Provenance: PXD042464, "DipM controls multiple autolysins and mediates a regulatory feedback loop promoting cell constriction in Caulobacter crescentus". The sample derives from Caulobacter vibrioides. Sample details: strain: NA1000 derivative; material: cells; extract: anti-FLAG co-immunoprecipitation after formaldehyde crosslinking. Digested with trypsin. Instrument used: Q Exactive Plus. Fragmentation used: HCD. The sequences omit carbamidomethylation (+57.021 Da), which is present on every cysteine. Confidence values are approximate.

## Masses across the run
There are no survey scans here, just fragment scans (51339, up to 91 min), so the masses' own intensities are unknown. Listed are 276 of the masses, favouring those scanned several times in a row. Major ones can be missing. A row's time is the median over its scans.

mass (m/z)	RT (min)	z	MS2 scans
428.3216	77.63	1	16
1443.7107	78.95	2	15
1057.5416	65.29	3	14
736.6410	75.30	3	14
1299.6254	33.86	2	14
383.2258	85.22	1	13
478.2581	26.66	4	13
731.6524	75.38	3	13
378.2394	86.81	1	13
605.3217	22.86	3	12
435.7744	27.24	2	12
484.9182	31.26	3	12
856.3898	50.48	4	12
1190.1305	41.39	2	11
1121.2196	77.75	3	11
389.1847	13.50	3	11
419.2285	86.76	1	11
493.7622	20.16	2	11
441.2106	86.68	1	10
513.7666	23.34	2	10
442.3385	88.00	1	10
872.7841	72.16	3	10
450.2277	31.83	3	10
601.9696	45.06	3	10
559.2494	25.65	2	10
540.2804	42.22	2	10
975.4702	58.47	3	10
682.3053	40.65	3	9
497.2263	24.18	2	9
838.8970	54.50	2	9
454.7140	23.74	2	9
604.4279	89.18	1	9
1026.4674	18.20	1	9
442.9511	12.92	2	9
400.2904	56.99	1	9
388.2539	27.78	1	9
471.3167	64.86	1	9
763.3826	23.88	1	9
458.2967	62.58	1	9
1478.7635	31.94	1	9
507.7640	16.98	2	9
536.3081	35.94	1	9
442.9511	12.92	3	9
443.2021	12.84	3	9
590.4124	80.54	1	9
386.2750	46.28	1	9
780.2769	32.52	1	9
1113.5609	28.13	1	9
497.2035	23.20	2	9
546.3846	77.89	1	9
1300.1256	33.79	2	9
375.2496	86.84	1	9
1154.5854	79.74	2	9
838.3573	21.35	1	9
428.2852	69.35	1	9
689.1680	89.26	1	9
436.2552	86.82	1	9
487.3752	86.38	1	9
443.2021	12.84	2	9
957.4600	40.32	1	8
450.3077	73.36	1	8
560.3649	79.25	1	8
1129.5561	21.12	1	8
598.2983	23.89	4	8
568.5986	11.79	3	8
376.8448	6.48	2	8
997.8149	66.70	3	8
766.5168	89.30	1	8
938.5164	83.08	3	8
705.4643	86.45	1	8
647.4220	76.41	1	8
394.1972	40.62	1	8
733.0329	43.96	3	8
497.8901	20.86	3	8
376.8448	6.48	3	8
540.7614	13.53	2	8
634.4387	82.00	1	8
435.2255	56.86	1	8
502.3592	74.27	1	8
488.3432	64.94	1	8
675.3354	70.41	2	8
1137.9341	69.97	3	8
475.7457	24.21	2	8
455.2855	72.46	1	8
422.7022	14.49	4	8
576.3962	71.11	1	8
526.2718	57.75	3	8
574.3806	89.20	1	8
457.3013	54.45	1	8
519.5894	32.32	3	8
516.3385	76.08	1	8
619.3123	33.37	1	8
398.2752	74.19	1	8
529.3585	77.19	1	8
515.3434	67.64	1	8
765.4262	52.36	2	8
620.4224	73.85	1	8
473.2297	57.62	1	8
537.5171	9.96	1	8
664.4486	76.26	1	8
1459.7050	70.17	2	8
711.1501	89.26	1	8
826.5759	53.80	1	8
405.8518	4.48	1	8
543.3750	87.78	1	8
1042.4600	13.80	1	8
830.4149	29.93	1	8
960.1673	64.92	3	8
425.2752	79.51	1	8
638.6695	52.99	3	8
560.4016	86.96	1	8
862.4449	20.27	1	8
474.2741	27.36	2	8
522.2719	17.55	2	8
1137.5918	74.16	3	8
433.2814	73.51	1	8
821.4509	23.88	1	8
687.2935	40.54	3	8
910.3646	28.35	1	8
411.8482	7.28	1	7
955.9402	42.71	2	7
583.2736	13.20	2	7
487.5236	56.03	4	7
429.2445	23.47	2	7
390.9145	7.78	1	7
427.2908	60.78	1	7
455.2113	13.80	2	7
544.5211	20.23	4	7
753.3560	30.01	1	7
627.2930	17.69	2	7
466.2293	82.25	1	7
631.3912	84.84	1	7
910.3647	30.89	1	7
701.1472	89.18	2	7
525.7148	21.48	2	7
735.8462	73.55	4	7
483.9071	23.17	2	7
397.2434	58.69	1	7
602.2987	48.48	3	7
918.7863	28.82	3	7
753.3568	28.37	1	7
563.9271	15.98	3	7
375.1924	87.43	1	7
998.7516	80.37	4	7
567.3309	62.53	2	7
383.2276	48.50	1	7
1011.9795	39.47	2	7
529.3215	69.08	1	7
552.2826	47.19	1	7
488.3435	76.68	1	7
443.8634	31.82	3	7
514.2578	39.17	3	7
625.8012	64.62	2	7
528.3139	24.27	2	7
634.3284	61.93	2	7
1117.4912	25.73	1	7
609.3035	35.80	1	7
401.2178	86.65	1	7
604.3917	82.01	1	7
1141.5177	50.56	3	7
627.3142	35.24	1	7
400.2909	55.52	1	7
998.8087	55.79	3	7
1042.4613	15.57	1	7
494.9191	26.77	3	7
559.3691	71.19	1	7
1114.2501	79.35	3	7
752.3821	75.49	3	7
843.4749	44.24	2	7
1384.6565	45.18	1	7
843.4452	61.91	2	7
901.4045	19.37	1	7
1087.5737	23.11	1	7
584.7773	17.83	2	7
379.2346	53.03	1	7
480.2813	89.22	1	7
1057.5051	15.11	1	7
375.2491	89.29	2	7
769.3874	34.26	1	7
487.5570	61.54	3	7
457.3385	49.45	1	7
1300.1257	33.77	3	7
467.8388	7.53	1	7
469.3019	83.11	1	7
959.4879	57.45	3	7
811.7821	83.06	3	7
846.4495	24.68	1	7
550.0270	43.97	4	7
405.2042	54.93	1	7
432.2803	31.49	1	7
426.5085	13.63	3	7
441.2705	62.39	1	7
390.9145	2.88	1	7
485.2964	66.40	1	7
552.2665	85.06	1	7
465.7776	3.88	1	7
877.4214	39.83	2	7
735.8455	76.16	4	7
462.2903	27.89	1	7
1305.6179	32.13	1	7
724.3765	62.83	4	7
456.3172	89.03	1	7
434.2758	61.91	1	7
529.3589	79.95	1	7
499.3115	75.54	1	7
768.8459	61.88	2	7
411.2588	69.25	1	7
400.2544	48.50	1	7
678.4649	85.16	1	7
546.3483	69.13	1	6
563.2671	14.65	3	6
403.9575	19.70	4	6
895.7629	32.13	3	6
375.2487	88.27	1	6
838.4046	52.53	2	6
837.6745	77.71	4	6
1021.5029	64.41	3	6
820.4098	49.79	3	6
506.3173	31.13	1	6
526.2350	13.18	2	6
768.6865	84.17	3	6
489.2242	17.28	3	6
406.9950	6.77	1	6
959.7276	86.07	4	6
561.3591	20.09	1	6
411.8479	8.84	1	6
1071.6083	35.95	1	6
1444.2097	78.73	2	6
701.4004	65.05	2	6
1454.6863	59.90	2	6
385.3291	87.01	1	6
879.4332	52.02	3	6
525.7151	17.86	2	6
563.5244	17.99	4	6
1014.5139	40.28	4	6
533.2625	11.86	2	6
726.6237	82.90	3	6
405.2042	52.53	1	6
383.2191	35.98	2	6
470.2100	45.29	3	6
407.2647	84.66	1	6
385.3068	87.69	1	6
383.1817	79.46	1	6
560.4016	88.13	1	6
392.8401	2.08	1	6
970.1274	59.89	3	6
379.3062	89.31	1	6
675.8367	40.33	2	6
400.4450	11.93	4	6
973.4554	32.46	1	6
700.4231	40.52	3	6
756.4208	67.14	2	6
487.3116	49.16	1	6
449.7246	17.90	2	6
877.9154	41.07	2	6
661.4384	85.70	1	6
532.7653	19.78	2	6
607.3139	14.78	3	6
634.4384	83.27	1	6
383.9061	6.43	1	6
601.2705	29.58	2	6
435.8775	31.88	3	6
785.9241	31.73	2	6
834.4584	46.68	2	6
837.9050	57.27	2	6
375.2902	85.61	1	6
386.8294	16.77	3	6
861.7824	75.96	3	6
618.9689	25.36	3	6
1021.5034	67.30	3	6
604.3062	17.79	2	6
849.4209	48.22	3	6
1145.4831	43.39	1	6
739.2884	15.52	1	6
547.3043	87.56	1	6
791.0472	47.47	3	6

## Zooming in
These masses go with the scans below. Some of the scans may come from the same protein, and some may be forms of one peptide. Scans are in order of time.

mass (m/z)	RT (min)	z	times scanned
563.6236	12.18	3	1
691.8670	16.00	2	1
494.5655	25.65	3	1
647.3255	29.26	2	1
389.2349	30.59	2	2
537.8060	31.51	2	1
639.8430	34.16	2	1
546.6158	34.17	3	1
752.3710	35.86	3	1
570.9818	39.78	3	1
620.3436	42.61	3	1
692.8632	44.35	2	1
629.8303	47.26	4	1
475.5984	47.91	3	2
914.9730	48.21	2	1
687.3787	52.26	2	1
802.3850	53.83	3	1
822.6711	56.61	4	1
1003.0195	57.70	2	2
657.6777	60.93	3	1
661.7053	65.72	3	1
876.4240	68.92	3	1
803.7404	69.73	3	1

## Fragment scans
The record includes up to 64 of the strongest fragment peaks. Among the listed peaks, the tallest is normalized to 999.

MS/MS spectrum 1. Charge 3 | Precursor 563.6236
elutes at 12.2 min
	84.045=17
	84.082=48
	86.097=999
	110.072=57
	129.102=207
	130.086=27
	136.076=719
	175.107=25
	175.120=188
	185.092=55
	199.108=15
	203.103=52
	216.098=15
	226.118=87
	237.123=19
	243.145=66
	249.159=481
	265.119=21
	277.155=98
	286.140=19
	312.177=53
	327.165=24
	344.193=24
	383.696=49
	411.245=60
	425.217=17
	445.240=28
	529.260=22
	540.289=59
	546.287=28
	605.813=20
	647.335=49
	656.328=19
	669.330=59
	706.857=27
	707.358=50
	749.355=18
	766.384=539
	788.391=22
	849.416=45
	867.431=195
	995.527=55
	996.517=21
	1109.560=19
Peak identities: {"y_1 +R": 175.12, "y_2 +H": 312.18, "y_3 +V": 411.25, "y_4 +E": 540.29, "y_5 +E": 669.33, "y_6 +P": 766.38, "y_6^2": 383.70, "y_7 +T": 867.43, "y_8 +K": 995.53, "y_9 +N": 1109.56, "y_10^2 +T": 605.81, "y_11^2 +T": 656.33, "y_12^2 +T": 706.86, "y_13^2 +Y": 788.39, "b_2 +IY": 277.16, "y_6-NH3": 749.36, "y_7-H2O": 849.42, "y_7-H2O^2": 425.22, "y_9-H2O^2": 546.29, "y_11-H2O^2": 647.34, "a_2": 249.16, "int(TT-CO)": 175.11, "int(TT-H2O)": 185.09, "int(TP)": 199.11, "int(TT)": 203.10, "int(TN)": 216.10, "int(YT-CO)": 237.12, "int(NK)": 243.15, "int(YT)": 265.12, "int(TNK)": 344.19, "int(TTNK)": 445.24, "imm E-H2O": 84.05, "imm K-NH3": 84.08, "imm L/I": 86.10, "imm H": 110.07, "imm Y": 136.08}
Assignment: IYTTTNKTPEEVHR
Confidence: 99%
Source protein: DUF885 domain-containing protein (CCNA_03148, A0A0H3CAV8)

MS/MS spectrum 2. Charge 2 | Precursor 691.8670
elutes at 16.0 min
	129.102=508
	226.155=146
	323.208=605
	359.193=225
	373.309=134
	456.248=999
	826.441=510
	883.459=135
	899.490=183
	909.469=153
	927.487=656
Peak identities: {"y_3 +PKD": 359.19, "y_4 +P": 456.25, "b_8": 826.44, "b_9 +T": 927.49, "b_9-H2O": 909.47, "a_9": 899.49, "int(PK)": 226.16, "int(PPK)": 323.21}
Assignment: RAEAIVGETPPKD
Confidence: 90%
Source protein: Lysophospholipid acyltransferase (CCNA_00306, A0A0H3C491)

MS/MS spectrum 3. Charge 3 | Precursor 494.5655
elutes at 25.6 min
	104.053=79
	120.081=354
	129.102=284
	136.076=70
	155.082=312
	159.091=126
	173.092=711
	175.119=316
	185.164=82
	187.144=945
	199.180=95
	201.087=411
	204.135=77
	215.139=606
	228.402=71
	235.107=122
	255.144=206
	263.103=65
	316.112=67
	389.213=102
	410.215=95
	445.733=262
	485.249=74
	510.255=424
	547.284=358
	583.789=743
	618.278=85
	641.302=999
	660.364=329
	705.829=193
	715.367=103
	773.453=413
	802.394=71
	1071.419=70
Peak identities: {"y_1 +R": 175.12, "y_7^2": 410.22, "y_8^2 +A": 445.73, "y_9^2 +E": 510.26, "y_10^2 +F": 583.79, "y_11^2 +D": 641.30, "y_12^2 +E": 705.83, "b_2 +AE": 201.09, "b_3 +D": 316.11, "y_5-NH3": 618.28, "y_7-NH3": 802.39, "a_2": 173.09, "int(DF-CO)": 235.11, "int(DF)": 263.10, "imm F": 120.08}
Assignment: AEDFEAALGSCRR
Confidence: 99%
Source protein: Methylcrotonyl-CoA carboxylase biotin-containing subunit (CCNA_02250, A0A0H3C9X8)

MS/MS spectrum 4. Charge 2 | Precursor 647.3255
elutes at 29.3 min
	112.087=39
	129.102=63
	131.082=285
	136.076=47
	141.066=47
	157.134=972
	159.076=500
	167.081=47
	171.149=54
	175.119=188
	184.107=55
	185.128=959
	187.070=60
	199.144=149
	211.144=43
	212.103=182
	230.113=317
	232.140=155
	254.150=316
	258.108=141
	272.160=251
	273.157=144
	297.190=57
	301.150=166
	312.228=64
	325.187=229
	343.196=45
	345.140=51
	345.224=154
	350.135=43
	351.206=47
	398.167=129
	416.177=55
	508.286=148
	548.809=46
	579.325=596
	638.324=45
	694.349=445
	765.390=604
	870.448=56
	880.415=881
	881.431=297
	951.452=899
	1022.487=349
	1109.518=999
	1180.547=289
Peak identities: {"y_1 +R": 175.12, "y_2 +G": 232.14, "y_3 +L": 345.22, "y_4 +Y": 508.29, "y_5 +A": 579.33, "y_6 +D": 694.35, "y_7 +A": 765.39, "y_8 +D": 880.42, "y_9 +A": 951.45, "y_10 +A": 1022.49, "y_11 +S": 1109.52, "y_12 +A": 1180.55, "b_2 +IA": 185.13, "b_3 +S": 272.16, "b_4 +A": 343.20, "b_3-H2O": 254.15, "b_4-H2O": 325.19, "a_2": 157.13, "precursor-H2O^2": 638.32, "int(AS-CO)": 131.08, "int(AS-H2O)": 141.07, "int(AS)": 159.08, "int(AD)": 187.07, "int(ASA-H2O)": 212.10, "int(ASA)": 230.11, "int(AAD)": 258.11, "int(ASAA)": 301.15, "int(SAAD)": 345.14, "int(DAY)": 350.14, "imm R-NH3": 112.09, "imm Y": 136.08}
Assignment: IASAADADAYLGR
Confidence: 99%
Source protein: DUF885 domain-containing protein (CCNA_03148, A0A0H3CAV8)

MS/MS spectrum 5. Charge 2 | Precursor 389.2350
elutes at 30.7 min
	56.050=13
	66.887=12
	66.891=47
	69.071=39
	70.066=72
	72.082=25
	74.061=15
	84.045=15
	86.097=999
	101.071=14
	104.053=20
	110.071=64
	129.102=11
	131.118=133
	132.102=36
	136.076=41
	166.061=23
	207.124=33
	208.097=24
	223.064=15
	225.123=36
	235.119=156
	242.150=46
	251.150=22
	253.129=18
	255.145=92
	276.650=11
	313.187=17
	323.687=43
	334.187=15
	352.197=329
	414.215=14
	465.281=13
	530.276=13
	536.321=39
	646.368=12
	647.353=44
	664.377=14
Peak identities: {"y_2 +HV": 255.15, "y_3 +P": 352.20, "y_4 +L": 465.28, "y_5 +A": 536.32, "y_6 +Q": 664.38, "b_2 +IQ": 242.15, "b_3 +A": 313.19, "y_3-H2O": 334.19, "y_6-NH3": 647.35, "b_2-NH3": 225.12, "int(PH-CO)": 207.12, "int(PH)": 235.12, "imm P": 70.07, "imm V": 72.08, "imm Q-NH3": 84.05, "imm L/I": 86.10, "imm Q": 101.07, "imm H": 110.07}
Assignment: IQALPHV
Confidence: 99%
Source protein: D-3-phosphoglycerate dehydrogenase (CCNA_03322, A0A0H3CCT7)

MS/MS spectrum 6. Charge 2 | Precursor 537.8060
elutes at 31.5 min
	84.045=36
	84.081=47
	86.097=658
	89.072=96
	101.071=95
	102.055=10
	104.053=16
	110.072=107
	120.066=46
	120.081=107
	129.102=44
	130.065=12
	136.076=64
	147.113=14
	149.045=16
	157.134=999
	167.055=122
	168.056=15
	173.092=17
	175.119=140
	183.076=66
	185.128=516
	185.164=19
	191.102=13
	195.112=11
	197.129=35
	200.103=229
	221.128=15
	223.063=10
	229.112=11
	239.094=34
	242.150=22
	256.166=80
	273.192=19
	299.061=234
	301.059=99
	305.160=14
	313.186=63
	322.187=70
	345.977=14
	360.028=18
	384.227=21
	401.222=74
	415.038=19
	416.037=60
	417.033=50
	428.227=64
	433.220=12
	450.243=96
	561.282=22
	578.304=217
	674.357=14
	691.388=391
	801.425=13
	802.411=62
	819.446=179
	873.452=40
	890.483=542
Peak identities: {"y_1 +R": 175.12, "y_2 +F": 322.19, "y_3 +Q": 450.24, "y_4 +Q": 578.30, "y_5 +L": 691.39, "y_6 +Q": 819.45, "y_7 +A": 890.48, "b_2 +AI": 185.13, "b_3 +A": 256.17, "b_4 +Q": 384.23, "y_2-NH3": 305.16, "y_3-NH3": 433.22, "y_4-NH3": 561.28, "y_5-NH3": 674.36, "y_7-NH3": 873.45, "a_2": 157.13, "int(AQ)": 200.10, "int(QL)": 242.15, "int(IAQ)": 313.19, "imm Q-NH3": 84.05, "imm L/I": 86.10, "imm Q": 101.07, "imm F": 120.08}
Assignment: AIAQLQQFR
Confidence: 99%
Source protein: DUF885 domain-containing protein (CCNA_03148, A0A0H3CAV8)

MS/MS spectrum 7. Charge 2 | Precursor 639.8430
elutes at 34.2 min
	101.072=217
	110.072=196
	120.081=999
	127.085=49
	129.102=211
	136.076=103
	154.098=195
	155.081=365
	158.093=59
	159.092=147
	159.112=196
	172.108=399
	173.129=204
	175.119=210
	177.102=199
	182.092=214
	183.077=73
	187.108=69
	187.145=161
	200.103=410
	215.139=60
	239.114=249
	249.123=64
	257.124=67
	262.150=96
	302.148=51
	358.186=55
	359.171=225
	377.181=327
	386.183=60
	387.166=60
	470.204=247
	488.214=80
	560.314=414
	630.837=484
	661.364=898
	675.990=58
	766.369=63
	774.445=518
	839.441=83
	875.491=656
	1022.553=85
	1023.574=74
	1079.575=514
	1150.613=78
Peak identities: {"y_1 +R": 175.12, "y_2 +S": 262.15, "y_5 +GQI": 560.31, "y_6 +T": 661.36, "y_7 +I": 774.45, "y_8 +T": 875.49, "y_9 +F": 1022.55, "y_10 +G": 1079.58, "y_11 +A": 1150.61, "b_2 +QA": 200.10, "b_3 +G": 257.12, "y_1-NH3": 158.09, "b_2-H2O": 182.09, "b_2-NH3": 183.08, "b_3-H2O": 239.11, "b_4-H2O": 386.18, "b_4-NH3": 387.17, "b_5-NH3": 488.21, "a_1": 101.07, "a_2": 172.11, "precursor-H2O^2": 630.84, "int(TI-CO)": 187.15, "int(TI)": 215.14, "int(FT)": 249.12, "int(AGFT)": 377.18, "imm F": 120.08}
Assignment: QAGFTITGQISR
Confidence: 99%
Source protein: YceI-like domain protein (CCNA_02203, A0A0H3C990)

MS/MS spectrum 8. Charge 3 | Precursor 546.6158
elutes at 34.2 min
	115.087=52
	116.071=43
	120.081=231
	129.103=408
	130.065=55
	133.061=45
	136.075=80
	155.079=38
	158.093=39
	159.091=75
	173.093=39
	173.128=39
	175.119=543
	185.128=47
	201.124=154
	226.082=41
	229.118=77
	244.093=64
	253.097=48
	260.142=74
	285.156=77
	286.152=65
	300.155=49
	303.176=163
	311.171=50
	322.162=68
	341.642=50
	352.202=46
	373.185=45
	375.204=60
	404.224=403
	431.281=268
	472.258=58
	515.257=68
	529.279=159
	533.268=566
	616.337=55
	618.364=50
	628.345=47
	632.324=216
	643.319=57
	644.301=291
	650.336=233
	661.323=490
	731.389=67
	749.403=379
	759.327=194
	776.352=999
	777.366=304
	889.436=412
Peak identities: {"y_1 +R": 175.12, "y_2 +Q": 303.18, "y_3 +T": 404.22, "y_4 +E": 533.27, "y_5 +Q": 661.32, "y_6 +D": 776.35, "y_7 +L": 889.44, "b_2 +MK": 260.14, "b_6": 650.34, "b_7 +V": 749.40, "b_7^2": 375.20, "y_1-NH3": 158.09, "y_2-NH3": 286.15, "y_4-H2O": 515.26, "y_5-H2O": 643.32, "y_5-NH3": 644.30, "y_5-H2O^2": 322.16, "y_6-NH3": 759.33, "b_6-H2O": 632.32, "b_7-H2O": 731.39, "int(AT-H2O)": 155.08, "int(AT)": 173.09, "int(TV-CO)": 173.13, "int(TV)": 201.12, "int(LD)": 229.12, "int(DQ)": 244.09, "imm F": 120.08}
Assignment: MKAFATVLDQETQR
Confidence: 95%
Source protein: DUF885 domain-containing protein (CCNA_03148, A0A0H3CAV8)

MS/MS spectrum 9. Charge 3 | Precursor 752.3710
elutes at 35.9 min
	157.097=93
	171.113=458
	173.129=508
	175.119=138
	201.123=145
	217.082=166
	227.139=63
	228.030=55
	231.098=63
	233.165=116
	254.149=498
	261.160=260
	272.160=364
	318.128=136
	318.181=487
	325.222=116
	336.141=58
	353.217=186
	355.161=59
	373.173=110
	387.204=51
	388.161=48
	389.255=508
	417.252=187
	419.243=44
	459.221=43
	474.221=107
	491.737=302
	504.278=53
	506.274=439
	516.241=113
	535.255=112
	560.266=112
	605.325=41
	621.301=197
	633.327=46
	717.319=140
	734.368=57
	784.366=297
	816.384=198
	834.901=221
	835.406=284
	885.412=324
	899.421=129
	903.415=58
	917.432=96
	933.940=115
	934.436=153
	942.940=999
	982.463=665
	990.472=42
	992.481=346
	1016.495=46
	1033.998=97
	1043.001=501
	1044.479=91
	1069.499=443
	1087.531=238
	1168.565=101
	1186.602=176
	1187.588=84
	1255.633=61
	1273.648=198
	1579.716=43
Peak identities: {"y_1 +R": 175.12, "y_3 +LM": 419.24, "y_4 +S": 506.27, "y_5 +D": 621.30, "y_6 +Y": 784.37, "y_7 +T": 885.41, "y_8 +P": 982.46, "y_8^2": 491.74, "y_9 +S": 1069.50, "y_9^2": 535.26, "y_10 +V": 1168.57, "y_14^2": 834.90, "y_15^2 +E": 899.42, "y_16^2 +S": 942.94, "y_17^2 +V": 992.48, "y_18^2 +T": 1043.00, "b_2 +GI": 171.11, "b_3 +T": 272.16, "b_10": 1087.53, "b_11 +V": 1186.60, "b_12 +S": 1273.65, "y_16-H2O^2": 933.94, "y_16-NH3^2": 934.44, "y_18-H2O^2": 1034.00, "b_3-H2O": 254.15, "b_4-H2O": 353.22, "b_12-H2O": 1255.63, "int(TV-CO)": 173.13, "int(TV)": 201.12, "int(SE)": 217.08, "y_14^2 iso1": 835.41}
Assignment: GITVSESRQEVSPTYDSLMR
Confidence: 99%
Source protein: D-3-phosphoglycerate dehydrogenase (CCNA_03322, A0A0H3CCT7)

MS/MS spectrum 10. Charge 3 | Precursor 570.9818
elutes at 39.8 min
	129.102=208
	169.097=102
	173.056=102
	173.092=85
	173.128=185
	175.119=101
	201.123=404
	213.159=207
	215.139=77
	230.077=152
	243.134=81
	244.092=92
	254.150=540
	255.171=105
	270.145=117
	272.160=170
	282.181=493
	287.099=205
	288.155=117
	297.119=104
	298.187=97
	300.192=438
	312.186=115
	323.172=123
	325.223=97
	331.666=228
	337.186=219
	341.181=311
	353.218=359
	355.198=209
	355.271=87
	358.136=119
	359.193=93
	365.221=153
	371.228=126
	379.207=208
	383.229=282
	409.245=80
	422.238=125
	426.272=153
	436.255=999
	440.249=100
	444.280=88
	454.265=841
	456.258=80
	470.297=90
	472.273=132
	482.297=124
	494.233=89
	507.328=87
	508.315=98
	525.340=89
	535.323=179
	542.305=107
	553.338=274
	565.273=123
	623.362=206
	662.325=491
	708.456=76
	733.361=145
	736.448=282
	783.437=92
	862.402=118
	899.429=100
Peak identities: {"y_1 +R": 175.12, "y_3 +FG": 379.21, "y_4 +D": 494.23, "y_5 +A": 565.27, "y_6 +P": 662.33, "y_6^2": 331.67, "y_7 +A": 733.36, "y_8 +E": 862.40, "b_6": 623.36, "b_6^2": 312.19, "b_7 +I": 736.45, "a_7": 708.46}
Assignment: IGRQPAILEAPADFGR
Confidence: 99%
Source protein: N5-carboxyaminoimidazole ribonucleotide synthase (purK, A0A0H3CBG8)

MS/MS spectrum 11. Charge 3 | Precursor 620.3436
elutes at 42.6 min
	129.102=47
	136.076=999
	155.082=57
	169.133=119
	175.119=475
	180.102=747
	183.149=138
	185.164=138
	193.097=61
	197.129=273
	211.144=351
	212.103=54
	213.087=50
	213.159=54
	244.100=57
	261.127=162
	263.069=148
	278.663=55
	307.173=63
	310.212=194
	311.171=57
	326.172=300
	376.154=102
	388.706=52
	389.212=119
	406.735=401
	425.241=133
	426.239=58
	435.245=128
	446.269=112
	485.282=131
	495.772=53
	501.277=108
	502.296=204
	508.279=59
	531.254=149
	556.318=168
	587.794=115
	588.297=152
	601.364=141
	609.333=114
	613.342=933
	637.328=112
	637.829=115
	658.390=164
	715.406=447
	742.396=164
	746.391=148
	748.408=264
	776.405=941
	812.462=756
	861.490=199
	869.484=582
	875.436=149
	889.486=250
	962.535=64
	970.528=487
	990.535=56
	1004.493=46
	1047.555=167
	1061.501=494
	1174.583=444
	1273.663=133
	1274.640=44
Peak identities: {"y_1 +R": 175.12, "y_3 +VD": 389.21, "y_4 +L": 502.30, "y_5 +V": 601.36, "y_6 +G": 658.39, "y_7 +G": 715.41, "y_8 +P": 812.46, "y_8^2": 406.74, "y_9 +G": 869.48, "y_9^2": 435.25, "y_10 +T": 970.53, "b_5": 485.28, "b_6 +A": 556.32, "b_6^2": 278.66, "b_7 +G": 613.34, "b_7^2": 307.17, "b_8 +Y": 776.41, "b_8^2": 388.71, "b_9 +L": 889.49, "b_10 +T": 990.54, "b_10^2": 495.77, "b_11 +G": 1047.56, "y_9-H2O^2": 426.24, "a_8": 748.41, "a_9": 861.49, "a_10": 962.54, "int(GP)": 155.08, "int(VL-CO)": 185.16, "int(GPG)": 212.10, "int(VL)": 213.16, "int(PGGV)": 311.17, "imm Y": 136.08}
Assignment: RASAVAGYLTGPGGVLVDR
Confidence: 99%
Source protein: Outer membrane protein (CCNA_00201, A0A0H3C5D4)
Probably mixed in: IM(ox)DPLVIGEEHYTVAR, charge 3, m/z 620.32; its peaks: b_2 261.13, b_3 376.15, y_4 446.27, y_5 609.33, y_6 746.39, y_7 875.44, y_9 1061.50, y_10 1174.58

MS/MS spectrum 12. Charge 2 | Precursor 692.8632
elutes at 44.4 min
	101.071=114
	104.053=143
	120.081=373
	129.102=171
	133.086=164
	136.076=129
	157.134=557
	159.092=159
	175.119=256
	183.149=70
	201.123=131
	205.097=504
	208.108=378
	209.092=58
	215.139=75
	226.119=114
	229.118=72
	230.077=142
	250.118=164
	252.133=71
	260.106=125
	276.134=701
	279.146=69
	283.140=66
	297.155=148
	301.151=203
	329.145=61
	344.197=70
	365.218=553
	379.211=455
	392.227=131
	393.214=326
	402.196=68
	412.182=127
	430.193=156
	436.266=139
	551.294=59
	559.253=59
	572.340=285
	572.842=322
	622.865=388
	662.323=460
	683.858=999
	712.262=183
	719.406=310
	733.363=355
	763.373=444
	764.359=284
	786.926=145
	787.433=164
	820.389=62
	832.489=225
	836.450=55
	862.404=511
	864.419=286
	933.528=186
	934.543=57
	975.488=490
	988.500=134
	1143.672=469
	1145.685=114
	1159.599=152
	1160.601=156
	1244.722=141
Compared with scan 10, the neutral mass is about 326.21 Da lighter. The peaks in common include that scan's y_1, y_3, y_6, y_7 and y_8. Shifted by that mass: that scan's b_6 to 297.16 (b_3 here).
Peak identities: {"y_1 +R": 175.12, "y_3 +FG": 379.21, "y_6 +PAD": 662.32, "y_7 +A": 733.36, "y_8 +E": 862.40, "y_9 +L": 975.49, "y_11 +AI": 1159.60, "b_2 +QP": 226.12, "b_3 +A": 297.16, "b_2-H2O": 208.11, "b_2-NH3": 209.09, "b_3-H2O": 279.15, "b_4-H2O": 392.23, "b_4-NH3": 393.21, "b_10-H2O": 988.50, "a_1": 101.07, "precursor-H2O^2": 683.86, "imm F": 120.08, "y_11 iso1": 1160.60}
Assignment: QPAILEAPADFGR
Confidence: 99%
Source protein: N5-carboxyaminoimidazole ribonucleotide synthase (purK, A0A0H3CBG8)

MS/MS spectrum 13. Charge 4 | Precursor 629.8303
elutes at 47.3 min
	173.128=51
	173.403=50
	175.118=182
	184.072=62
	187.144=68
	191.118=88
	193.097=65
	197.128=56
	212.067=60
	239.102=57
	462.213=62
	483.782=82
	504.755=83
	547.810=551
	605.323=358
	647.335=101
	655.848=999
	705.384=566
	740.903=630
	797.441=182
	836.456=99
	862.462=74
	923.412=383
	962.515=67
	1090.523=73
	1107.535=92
Peak identities: {"y_1 +R": 175.12, "y_8^2": 483.78, "y_9^2 +Q": 547.81, "y_10^2 +D": 605.32, "y_11^2 +T": 655.85, "y_12^2 +V": 705.38, "y_13^2 +A": 740.90, "y_14^2 +L": 797.44, "b_8": 923.41, "b_8^2": 462.21, "b_10 +LA": 1107.54, "y_7-NH3": 836.46, "y_11-NH3^2": 647.34, "b_2-NH3": 212.07, "b_10-NH3": 1090.52}
Assignment: NNLDHSLELAVTDQLTGLHNRR
Confidence: 90%
Source protein: Response regulator PleD (pleD, B8GZM2)

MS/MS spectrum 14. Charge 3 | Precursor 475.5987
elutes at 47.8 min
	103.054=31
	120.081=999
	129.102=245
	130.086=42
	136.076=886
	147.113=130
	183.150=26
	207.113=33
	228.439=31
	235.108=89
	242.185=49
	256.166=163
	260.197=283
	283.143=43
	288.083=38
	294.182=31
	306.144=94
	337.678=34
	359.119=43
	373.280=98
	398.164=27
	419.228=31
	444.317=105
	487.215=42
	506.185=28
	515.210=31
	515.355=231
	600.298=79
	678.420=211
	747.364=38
Peak identities: {"y_1 +K": 147.11, "y_2 +L": 260.20, "y_3 +L": 373.28, "y_4 +A": 444.32, "y_5 +A": 515.36, "y_6 +Y": 678.42, "b_2 +LK": 242.19, "b_6": 600.30, "b_7 +F": 747.36, "y_1-H2O": 129.10, "y_1-NH3": 130.09, "int(YA-CO)": 207.11, "int(YA)": 235.11, "int(AAL)": 256.17, "int(DGD)": 288.08, "int(YAA)": 306.14, "int(DGDA)": 359.12, "int(YAAL)": 419.23, "imm F": 120.08, "imm Y": 136.08}
Assignment: LKDGDAFYAALLK
Confidence: 99%
Source protein: DUF885 domain-containing protein (CCNA_03148, A0A0H3CAV8)

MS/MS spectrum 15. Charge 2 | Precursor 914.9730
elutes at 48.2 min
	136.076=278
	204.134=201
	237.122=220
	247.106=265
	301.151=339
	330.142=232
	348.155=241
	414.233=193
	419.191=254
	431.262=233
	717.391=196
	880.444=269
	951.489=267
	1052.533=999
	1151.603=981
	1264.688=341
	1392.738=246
Peak identities: none
Assignment: unidentified

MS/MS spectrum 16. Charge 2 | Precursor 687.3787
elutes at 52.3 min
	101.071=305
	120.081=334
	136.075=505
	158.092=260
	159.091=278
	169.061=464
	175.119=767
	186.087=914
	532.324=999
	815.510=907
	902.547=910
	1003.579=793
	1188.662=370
Peak identities: {"y_1 +R": 175.12, "y_4 +PFI": 532.32, "y_7 +GII": 815.51, "y_8 +S": 902.55, "y_9 +T": 1003.58, "y_11 +GQ": 1188.66, "b_2 +GQ": 186.09, "b_2-NH3": 169.06, "a_2": 158.09, "imm Q": 101.07, "imm F": 120.08}
Assignment: GQGQTSGIIPFIR
Confidence: 99%
Source protein: Ribonucleoside-diphosphate reductase (CCNA_03607, A0A0H3CC10)

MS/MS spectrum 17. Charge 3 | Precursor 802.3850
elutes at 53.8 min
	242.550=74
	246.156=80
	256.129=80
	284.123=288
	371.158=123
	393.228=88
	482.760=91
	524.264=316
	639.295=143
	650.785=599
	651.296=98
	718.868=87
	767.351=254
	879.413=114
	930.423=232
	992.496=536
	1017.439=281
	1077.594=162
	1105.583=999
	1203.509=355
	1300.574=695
Peak identities: {"y_2 +AR": 246.16, "y_3 +F": 393.23, "y_4 +M": 524.26, "y_5 +D": 639.30, "y_6 +Q": 767.35, "y_7 +Y": 930.42, "y_8 +S": 1017.44, "y_10 +GE": 1203.51, "y_11 +P": 1300.57, "y_11^2": 650.79, "b_7": 879.41, "b_8 +L": 992.50, "b_9 +L": 1105.58, "a_9": 1077.59, "int(PGE)": 284.12, "int(PGES)": 371.16}
Assignment: TTLEDRYLLPGESYQDMFAR
Confidence: 99%
Source protein: Ribonucleoside-diphosphate reductase (CCNA_03607, A0A0H3CC10)

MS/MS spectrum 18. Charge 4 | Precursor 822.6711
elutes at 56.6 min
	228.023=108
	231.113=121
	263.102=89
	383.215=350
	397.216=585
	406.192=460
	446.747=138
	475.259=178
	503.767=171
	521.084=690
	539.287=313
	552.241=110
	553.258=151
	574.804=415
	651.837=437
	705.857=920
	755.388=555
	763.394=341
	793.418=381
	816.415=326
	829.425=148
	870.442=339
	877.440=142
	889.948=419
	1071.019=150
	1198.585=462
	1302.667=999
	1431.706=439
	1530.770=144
Peak identities: {"y_4": 406.19, "y_5 +F": 553.26, "y_7 +PL": 763.39, "y_8 +N": 877.44, "y_12": 1302.67, "y_12^2": 651.84, "y_13 +E": 1431.71, "y_14 +V": 1530.77, "y_15^2 +T": 816.42, "y_16^2 +F": 889.95, "y_23^2": 1198.59, "b_7": 793.42, "b_7^2": 397.22, "b_8^2 +V": 446.75, "b_9^2 +G": 475.26, "b_10^2 +G": 503.77, "b_11^2 +A": 539.29, "b_12^2 +A": 574.80, "b_14^2 +FD": 705.86, "b_15^2 +V": 755.39, "b_17-H2O^2": 870.44, "int(FD)": 263.10}
Assignment: KLLDEGHVGGAAFDVFTVEPAKENPLFGSDK
Confidence: 99%
Source protein: D-3-phosphoglycerate dehydrogenase (CCNA_03322, A0A0H3CCT7)

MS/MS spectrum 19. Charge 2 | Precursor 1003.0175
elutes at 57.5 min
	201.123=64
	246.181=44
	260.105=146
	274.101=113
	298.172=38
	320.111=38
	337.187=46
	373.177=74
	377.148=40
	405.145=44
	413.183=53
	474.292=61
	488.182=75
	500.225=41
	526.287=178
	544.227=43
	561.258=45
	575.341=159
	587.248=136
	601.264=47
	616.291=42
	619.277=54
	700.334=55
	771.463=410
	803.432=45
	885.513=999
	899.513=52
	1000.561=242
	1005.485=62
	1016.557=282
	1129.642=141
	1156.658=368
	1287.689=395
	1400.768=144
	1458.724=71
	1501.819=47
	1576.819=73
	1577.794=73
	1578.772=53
Peak identities: {"y_2 +VK": 246.18, "y_4 +LD": 474.29, "y_5 +T": 575.34, "y_7 +PV": 771.46, "y_8 +Q": 899.51, "y_9 +T": 1000.56, "y_11 +GV": 1156.66, "y_12 +M": 1287.69, "y_13 +I": 1400.77, "y_14 +T": 1501.82, "b_2 +VT": 201.12, "b_4 +GD": 373.18, "b_10": 1005.49, "b_6-H2O": 587.25, "b_7-H2O": 700.33, "int(TGD)": 274.10, "int(TGDM)": 405.15, "int(PVTLD)": 526.29}
Assignment: VTGDMTIMGVTQPVTLDVK
Confidence: 99%
Source protein: YceI-like domain protein (CCNA_02203, A0A0H3C990)

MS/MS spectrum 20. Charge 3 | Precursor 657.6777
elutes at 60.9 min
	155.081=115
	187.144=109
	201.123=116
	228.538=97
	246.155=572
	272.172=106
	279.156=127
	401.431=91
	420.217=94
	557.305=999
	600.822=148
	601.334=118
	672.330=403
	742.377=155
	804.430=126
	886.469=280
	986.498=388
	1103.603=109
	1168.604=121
Peak identities: {"y_2 +AR": 246.16, "y_5 +PVD": 557.31, "y_5^2": 279.16, "y_6 +D": 672.33, "y_8 +TI": 886.47, "b_6": 742.38, "b_7^2 +P": 420.22, "b_8 +F": 986.50, "b_10-H2O": 1168.60, "int(VT)": 201.12}
Assignment: EDLRDLPFVTIDPVDAR
Confidence: 90%
Source protein: Ribonuclease R (rnr, A0A0H3CAS2)

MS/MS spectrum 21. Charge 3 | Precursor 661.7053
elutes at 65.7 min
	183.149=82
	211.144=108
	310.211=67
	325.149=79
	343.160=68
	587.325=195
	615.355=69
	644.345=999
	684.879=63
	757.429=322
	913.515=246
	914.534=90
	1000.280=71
Peak identities: {"y_6": 587.33, "y_7 +G": 644.35, "y_8 +L": 757.43, "y_10 +GV": 913.52, "y_15^2": 684.88, "b_6": 615.36, "int(PL-CO)": 183.15, "int(PL)": 211.14, "int(PLV)": 310.21, "int(PGST)": 343.16}
Assignment: ASFPLVPGSTIGVLGGGQLGR
Confidence: 90%
Source protein: N5-carboxyaminoimidazole ribonucleotide synthase (purK, A0A0H3CBG8)

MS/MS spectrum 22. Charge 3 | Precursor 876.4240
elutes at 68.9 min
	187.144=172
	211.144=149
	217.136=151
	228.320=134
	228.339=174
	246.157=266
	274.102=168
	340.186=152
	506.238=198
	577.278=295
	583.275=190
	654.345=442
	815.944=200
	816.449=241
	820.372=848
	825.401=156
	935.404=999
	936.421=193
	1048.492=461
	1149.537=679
Peak identities: {"y_2 +AR": 246.16, "y_4 +ME": 506.24, "y_5 +A": 577.28, "y_7 +GW": 820.37, "y_8 +D": 935.40, "y_9 +L": 1048.49, "y_10 +T": 1149.54, "b_7": 654.35, "int(PL)": 211.14, "int(SGE)": 274.10, "int(EPL)": 340.19, "int(PLEQD)": 583.28}
Assignment: VASGEPLPLEQDEITLDGWAMEAR
Confidence: 90%
Source protein: Methylcrotonyl-CoA carboxylase biotin-containing subunit (CCNA_02250, A0A0H3C9X8)

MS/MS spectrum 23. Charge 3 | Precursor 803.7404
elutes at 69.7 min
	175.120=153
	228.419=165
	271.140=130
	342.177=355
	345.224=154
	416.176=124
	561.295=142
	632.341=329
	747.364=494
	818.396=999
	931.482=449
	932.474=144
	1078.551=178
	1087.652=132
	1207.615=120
Peak identities: {"y_1 +R": 175.12, "y_3 +GL": 345.22, "y_5 +SE": 561.30, "y_6 +A": 632.34, "y_7 +D": 747.36, "y_8 +A": 818.40, "y_9 +I": 931.48, "y_10 +F": 1078.55, "b_3 +AAQ": 271.14, "b_4 +A": 342.18}
Assignment: AAQAVNYVGAGTVEFIADASEGLR
Confidence: 90%
Source protein: Methylcrotonyl-CoA carboxylase biotin-containing subunit (CCNA_02250, A0A0H3C9X8)

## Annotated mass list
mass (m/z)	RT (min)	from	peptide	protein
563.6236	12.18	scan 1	IYTTTNKTPEEVHR	DUF885 domain-containing protein (A0A0H3CAV8)
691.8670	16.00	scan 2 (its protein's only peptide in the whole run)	RAEAIVGETPPKD	Lysophospholipid acyltransferase (A0A0H3C491) (rests on one peptide)
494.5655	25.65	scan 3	AEDFEAALGSCRR	Methylcrotonyl-CoA carboxylase biotin-containing subunit (A0A0H3C9X8)
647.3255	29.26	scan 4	IASAADADAYLGR	DUF885 domain-containing protein (A0A0H3CAV8)
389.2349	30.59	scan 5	IQALPHV	D-3-phosphoglycerate dehydrogenase (A0A0H3CCT7)
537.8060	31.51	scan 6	AIAQLQQFR	DUF885 domain-containing protein (A0A0H3CAV8)
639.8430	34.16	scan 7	QAGFTITGQISR	YceI-like domain protein (A0A0H3C990)
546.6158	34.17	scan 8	MKAFATVLDQETQR	DUF885 domain-containing protein (A0A0H3CAV8)
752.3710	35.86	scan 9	GITVSESRQEVSPTYDSLMR	D-3-phosphoglycerate dehydrogenase (A0A0H3CCT7)
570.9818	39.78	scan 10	IGRQPAILEAPADFGR	purK
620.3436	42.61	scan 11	RASAVAGYLTGPGGVLVDR	Outer membrane protein (A0A0H3C5D4)
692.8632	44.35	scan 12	QPAILEAPADFGR	purK
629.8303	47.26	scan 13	NNLDHSLELAVTDQLTGLHNRR	pleD
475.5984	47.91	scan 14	LKDGDAFYAALLK	DUF885 domain-containing protein (A0A0H3CAV8)
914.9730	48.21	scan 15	not assigned	-
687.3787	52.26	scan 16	GQGQTSGIIPFIR	Ribonucleoside-diphosphate reductase (A0A0H3CC10)
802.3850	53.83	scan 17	TTLEDRYLLPGESYQDMFAR	Ribonucleoside-diphosphate reductase (A0A0H3CC10)
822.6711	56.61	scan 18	KLLDEGHVGGAAFDVFTVEPAKENPLFGSDK	D-3-phosphoglycerate dehydrogenase (A0A0H3CCT7)
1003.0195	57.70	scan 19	VTGDMTIMGVTQPVTLDVK	YceI-like domain protein (A0A0H3C990)
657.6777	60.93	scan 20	EDLRDLPFVTIDPVDAR	rnr
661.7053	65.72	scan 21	ASFPLVPGSTIGVLGGGQLGR	purK
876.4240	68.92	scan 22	VASGEPLPLEQDEITLDGWAMEAR	Methylcrotonyl-CoA carboxylase biotin-containing subunit (A0A0H3C9X8)
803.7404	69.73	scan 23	AAQAVNYVGAGTVEFIADASEGLR	Methylcrotonyl-CoA carboxylase biotin-containing subunit (A0A0H3C9X8)

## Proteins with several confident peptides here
- Scans 1, 4, 6, 8 and 14: 5 peptides of DUF885 domain-containing protein (CCNA_03148, A0A0H3CAV8). These scans cover residues 156-182, 201-209 and 271-297 of its 597 residues.
- Scans 3, 22 and 23: 3 peptides of Methylcrotonyl-CoA carboxylase biotin-containing subunit (CCNA_02250, A0A0H3C9X8). These scans cover residues 174-186, 262-285 and 320-343 of its 654 residues.
- Scans 5, 9 and 18: 3 peptides of D-3-phosphoglycerate dehydrogenase (CCNA_03322, A0A0H3CCT7). These scans cover residues 244-274, 396-415 and 512-518 of its 526 residues.
- Scans 7 and 19: 2 peptides of YceI-like domain protein (CCNA_02203, A0A0H3C990). These scans cover residues 123-141 and 154-165 of its 192 residues.
- Scans 10, 12 and 21: 3 peptides of N5-carboxyaminoimidazole ribonucleotide synthase (purK, A0A0H3CBG8). These scans cover residues 2-22 and 176-191 of its 361 residues.
- Scans 16 and 17: 2 peptides of Ribonucleoside-diphosphate reductase (CCNA_03607, A0A0H3CC10). These scans cover residues 52-71 and 160-172 of its 627 residues.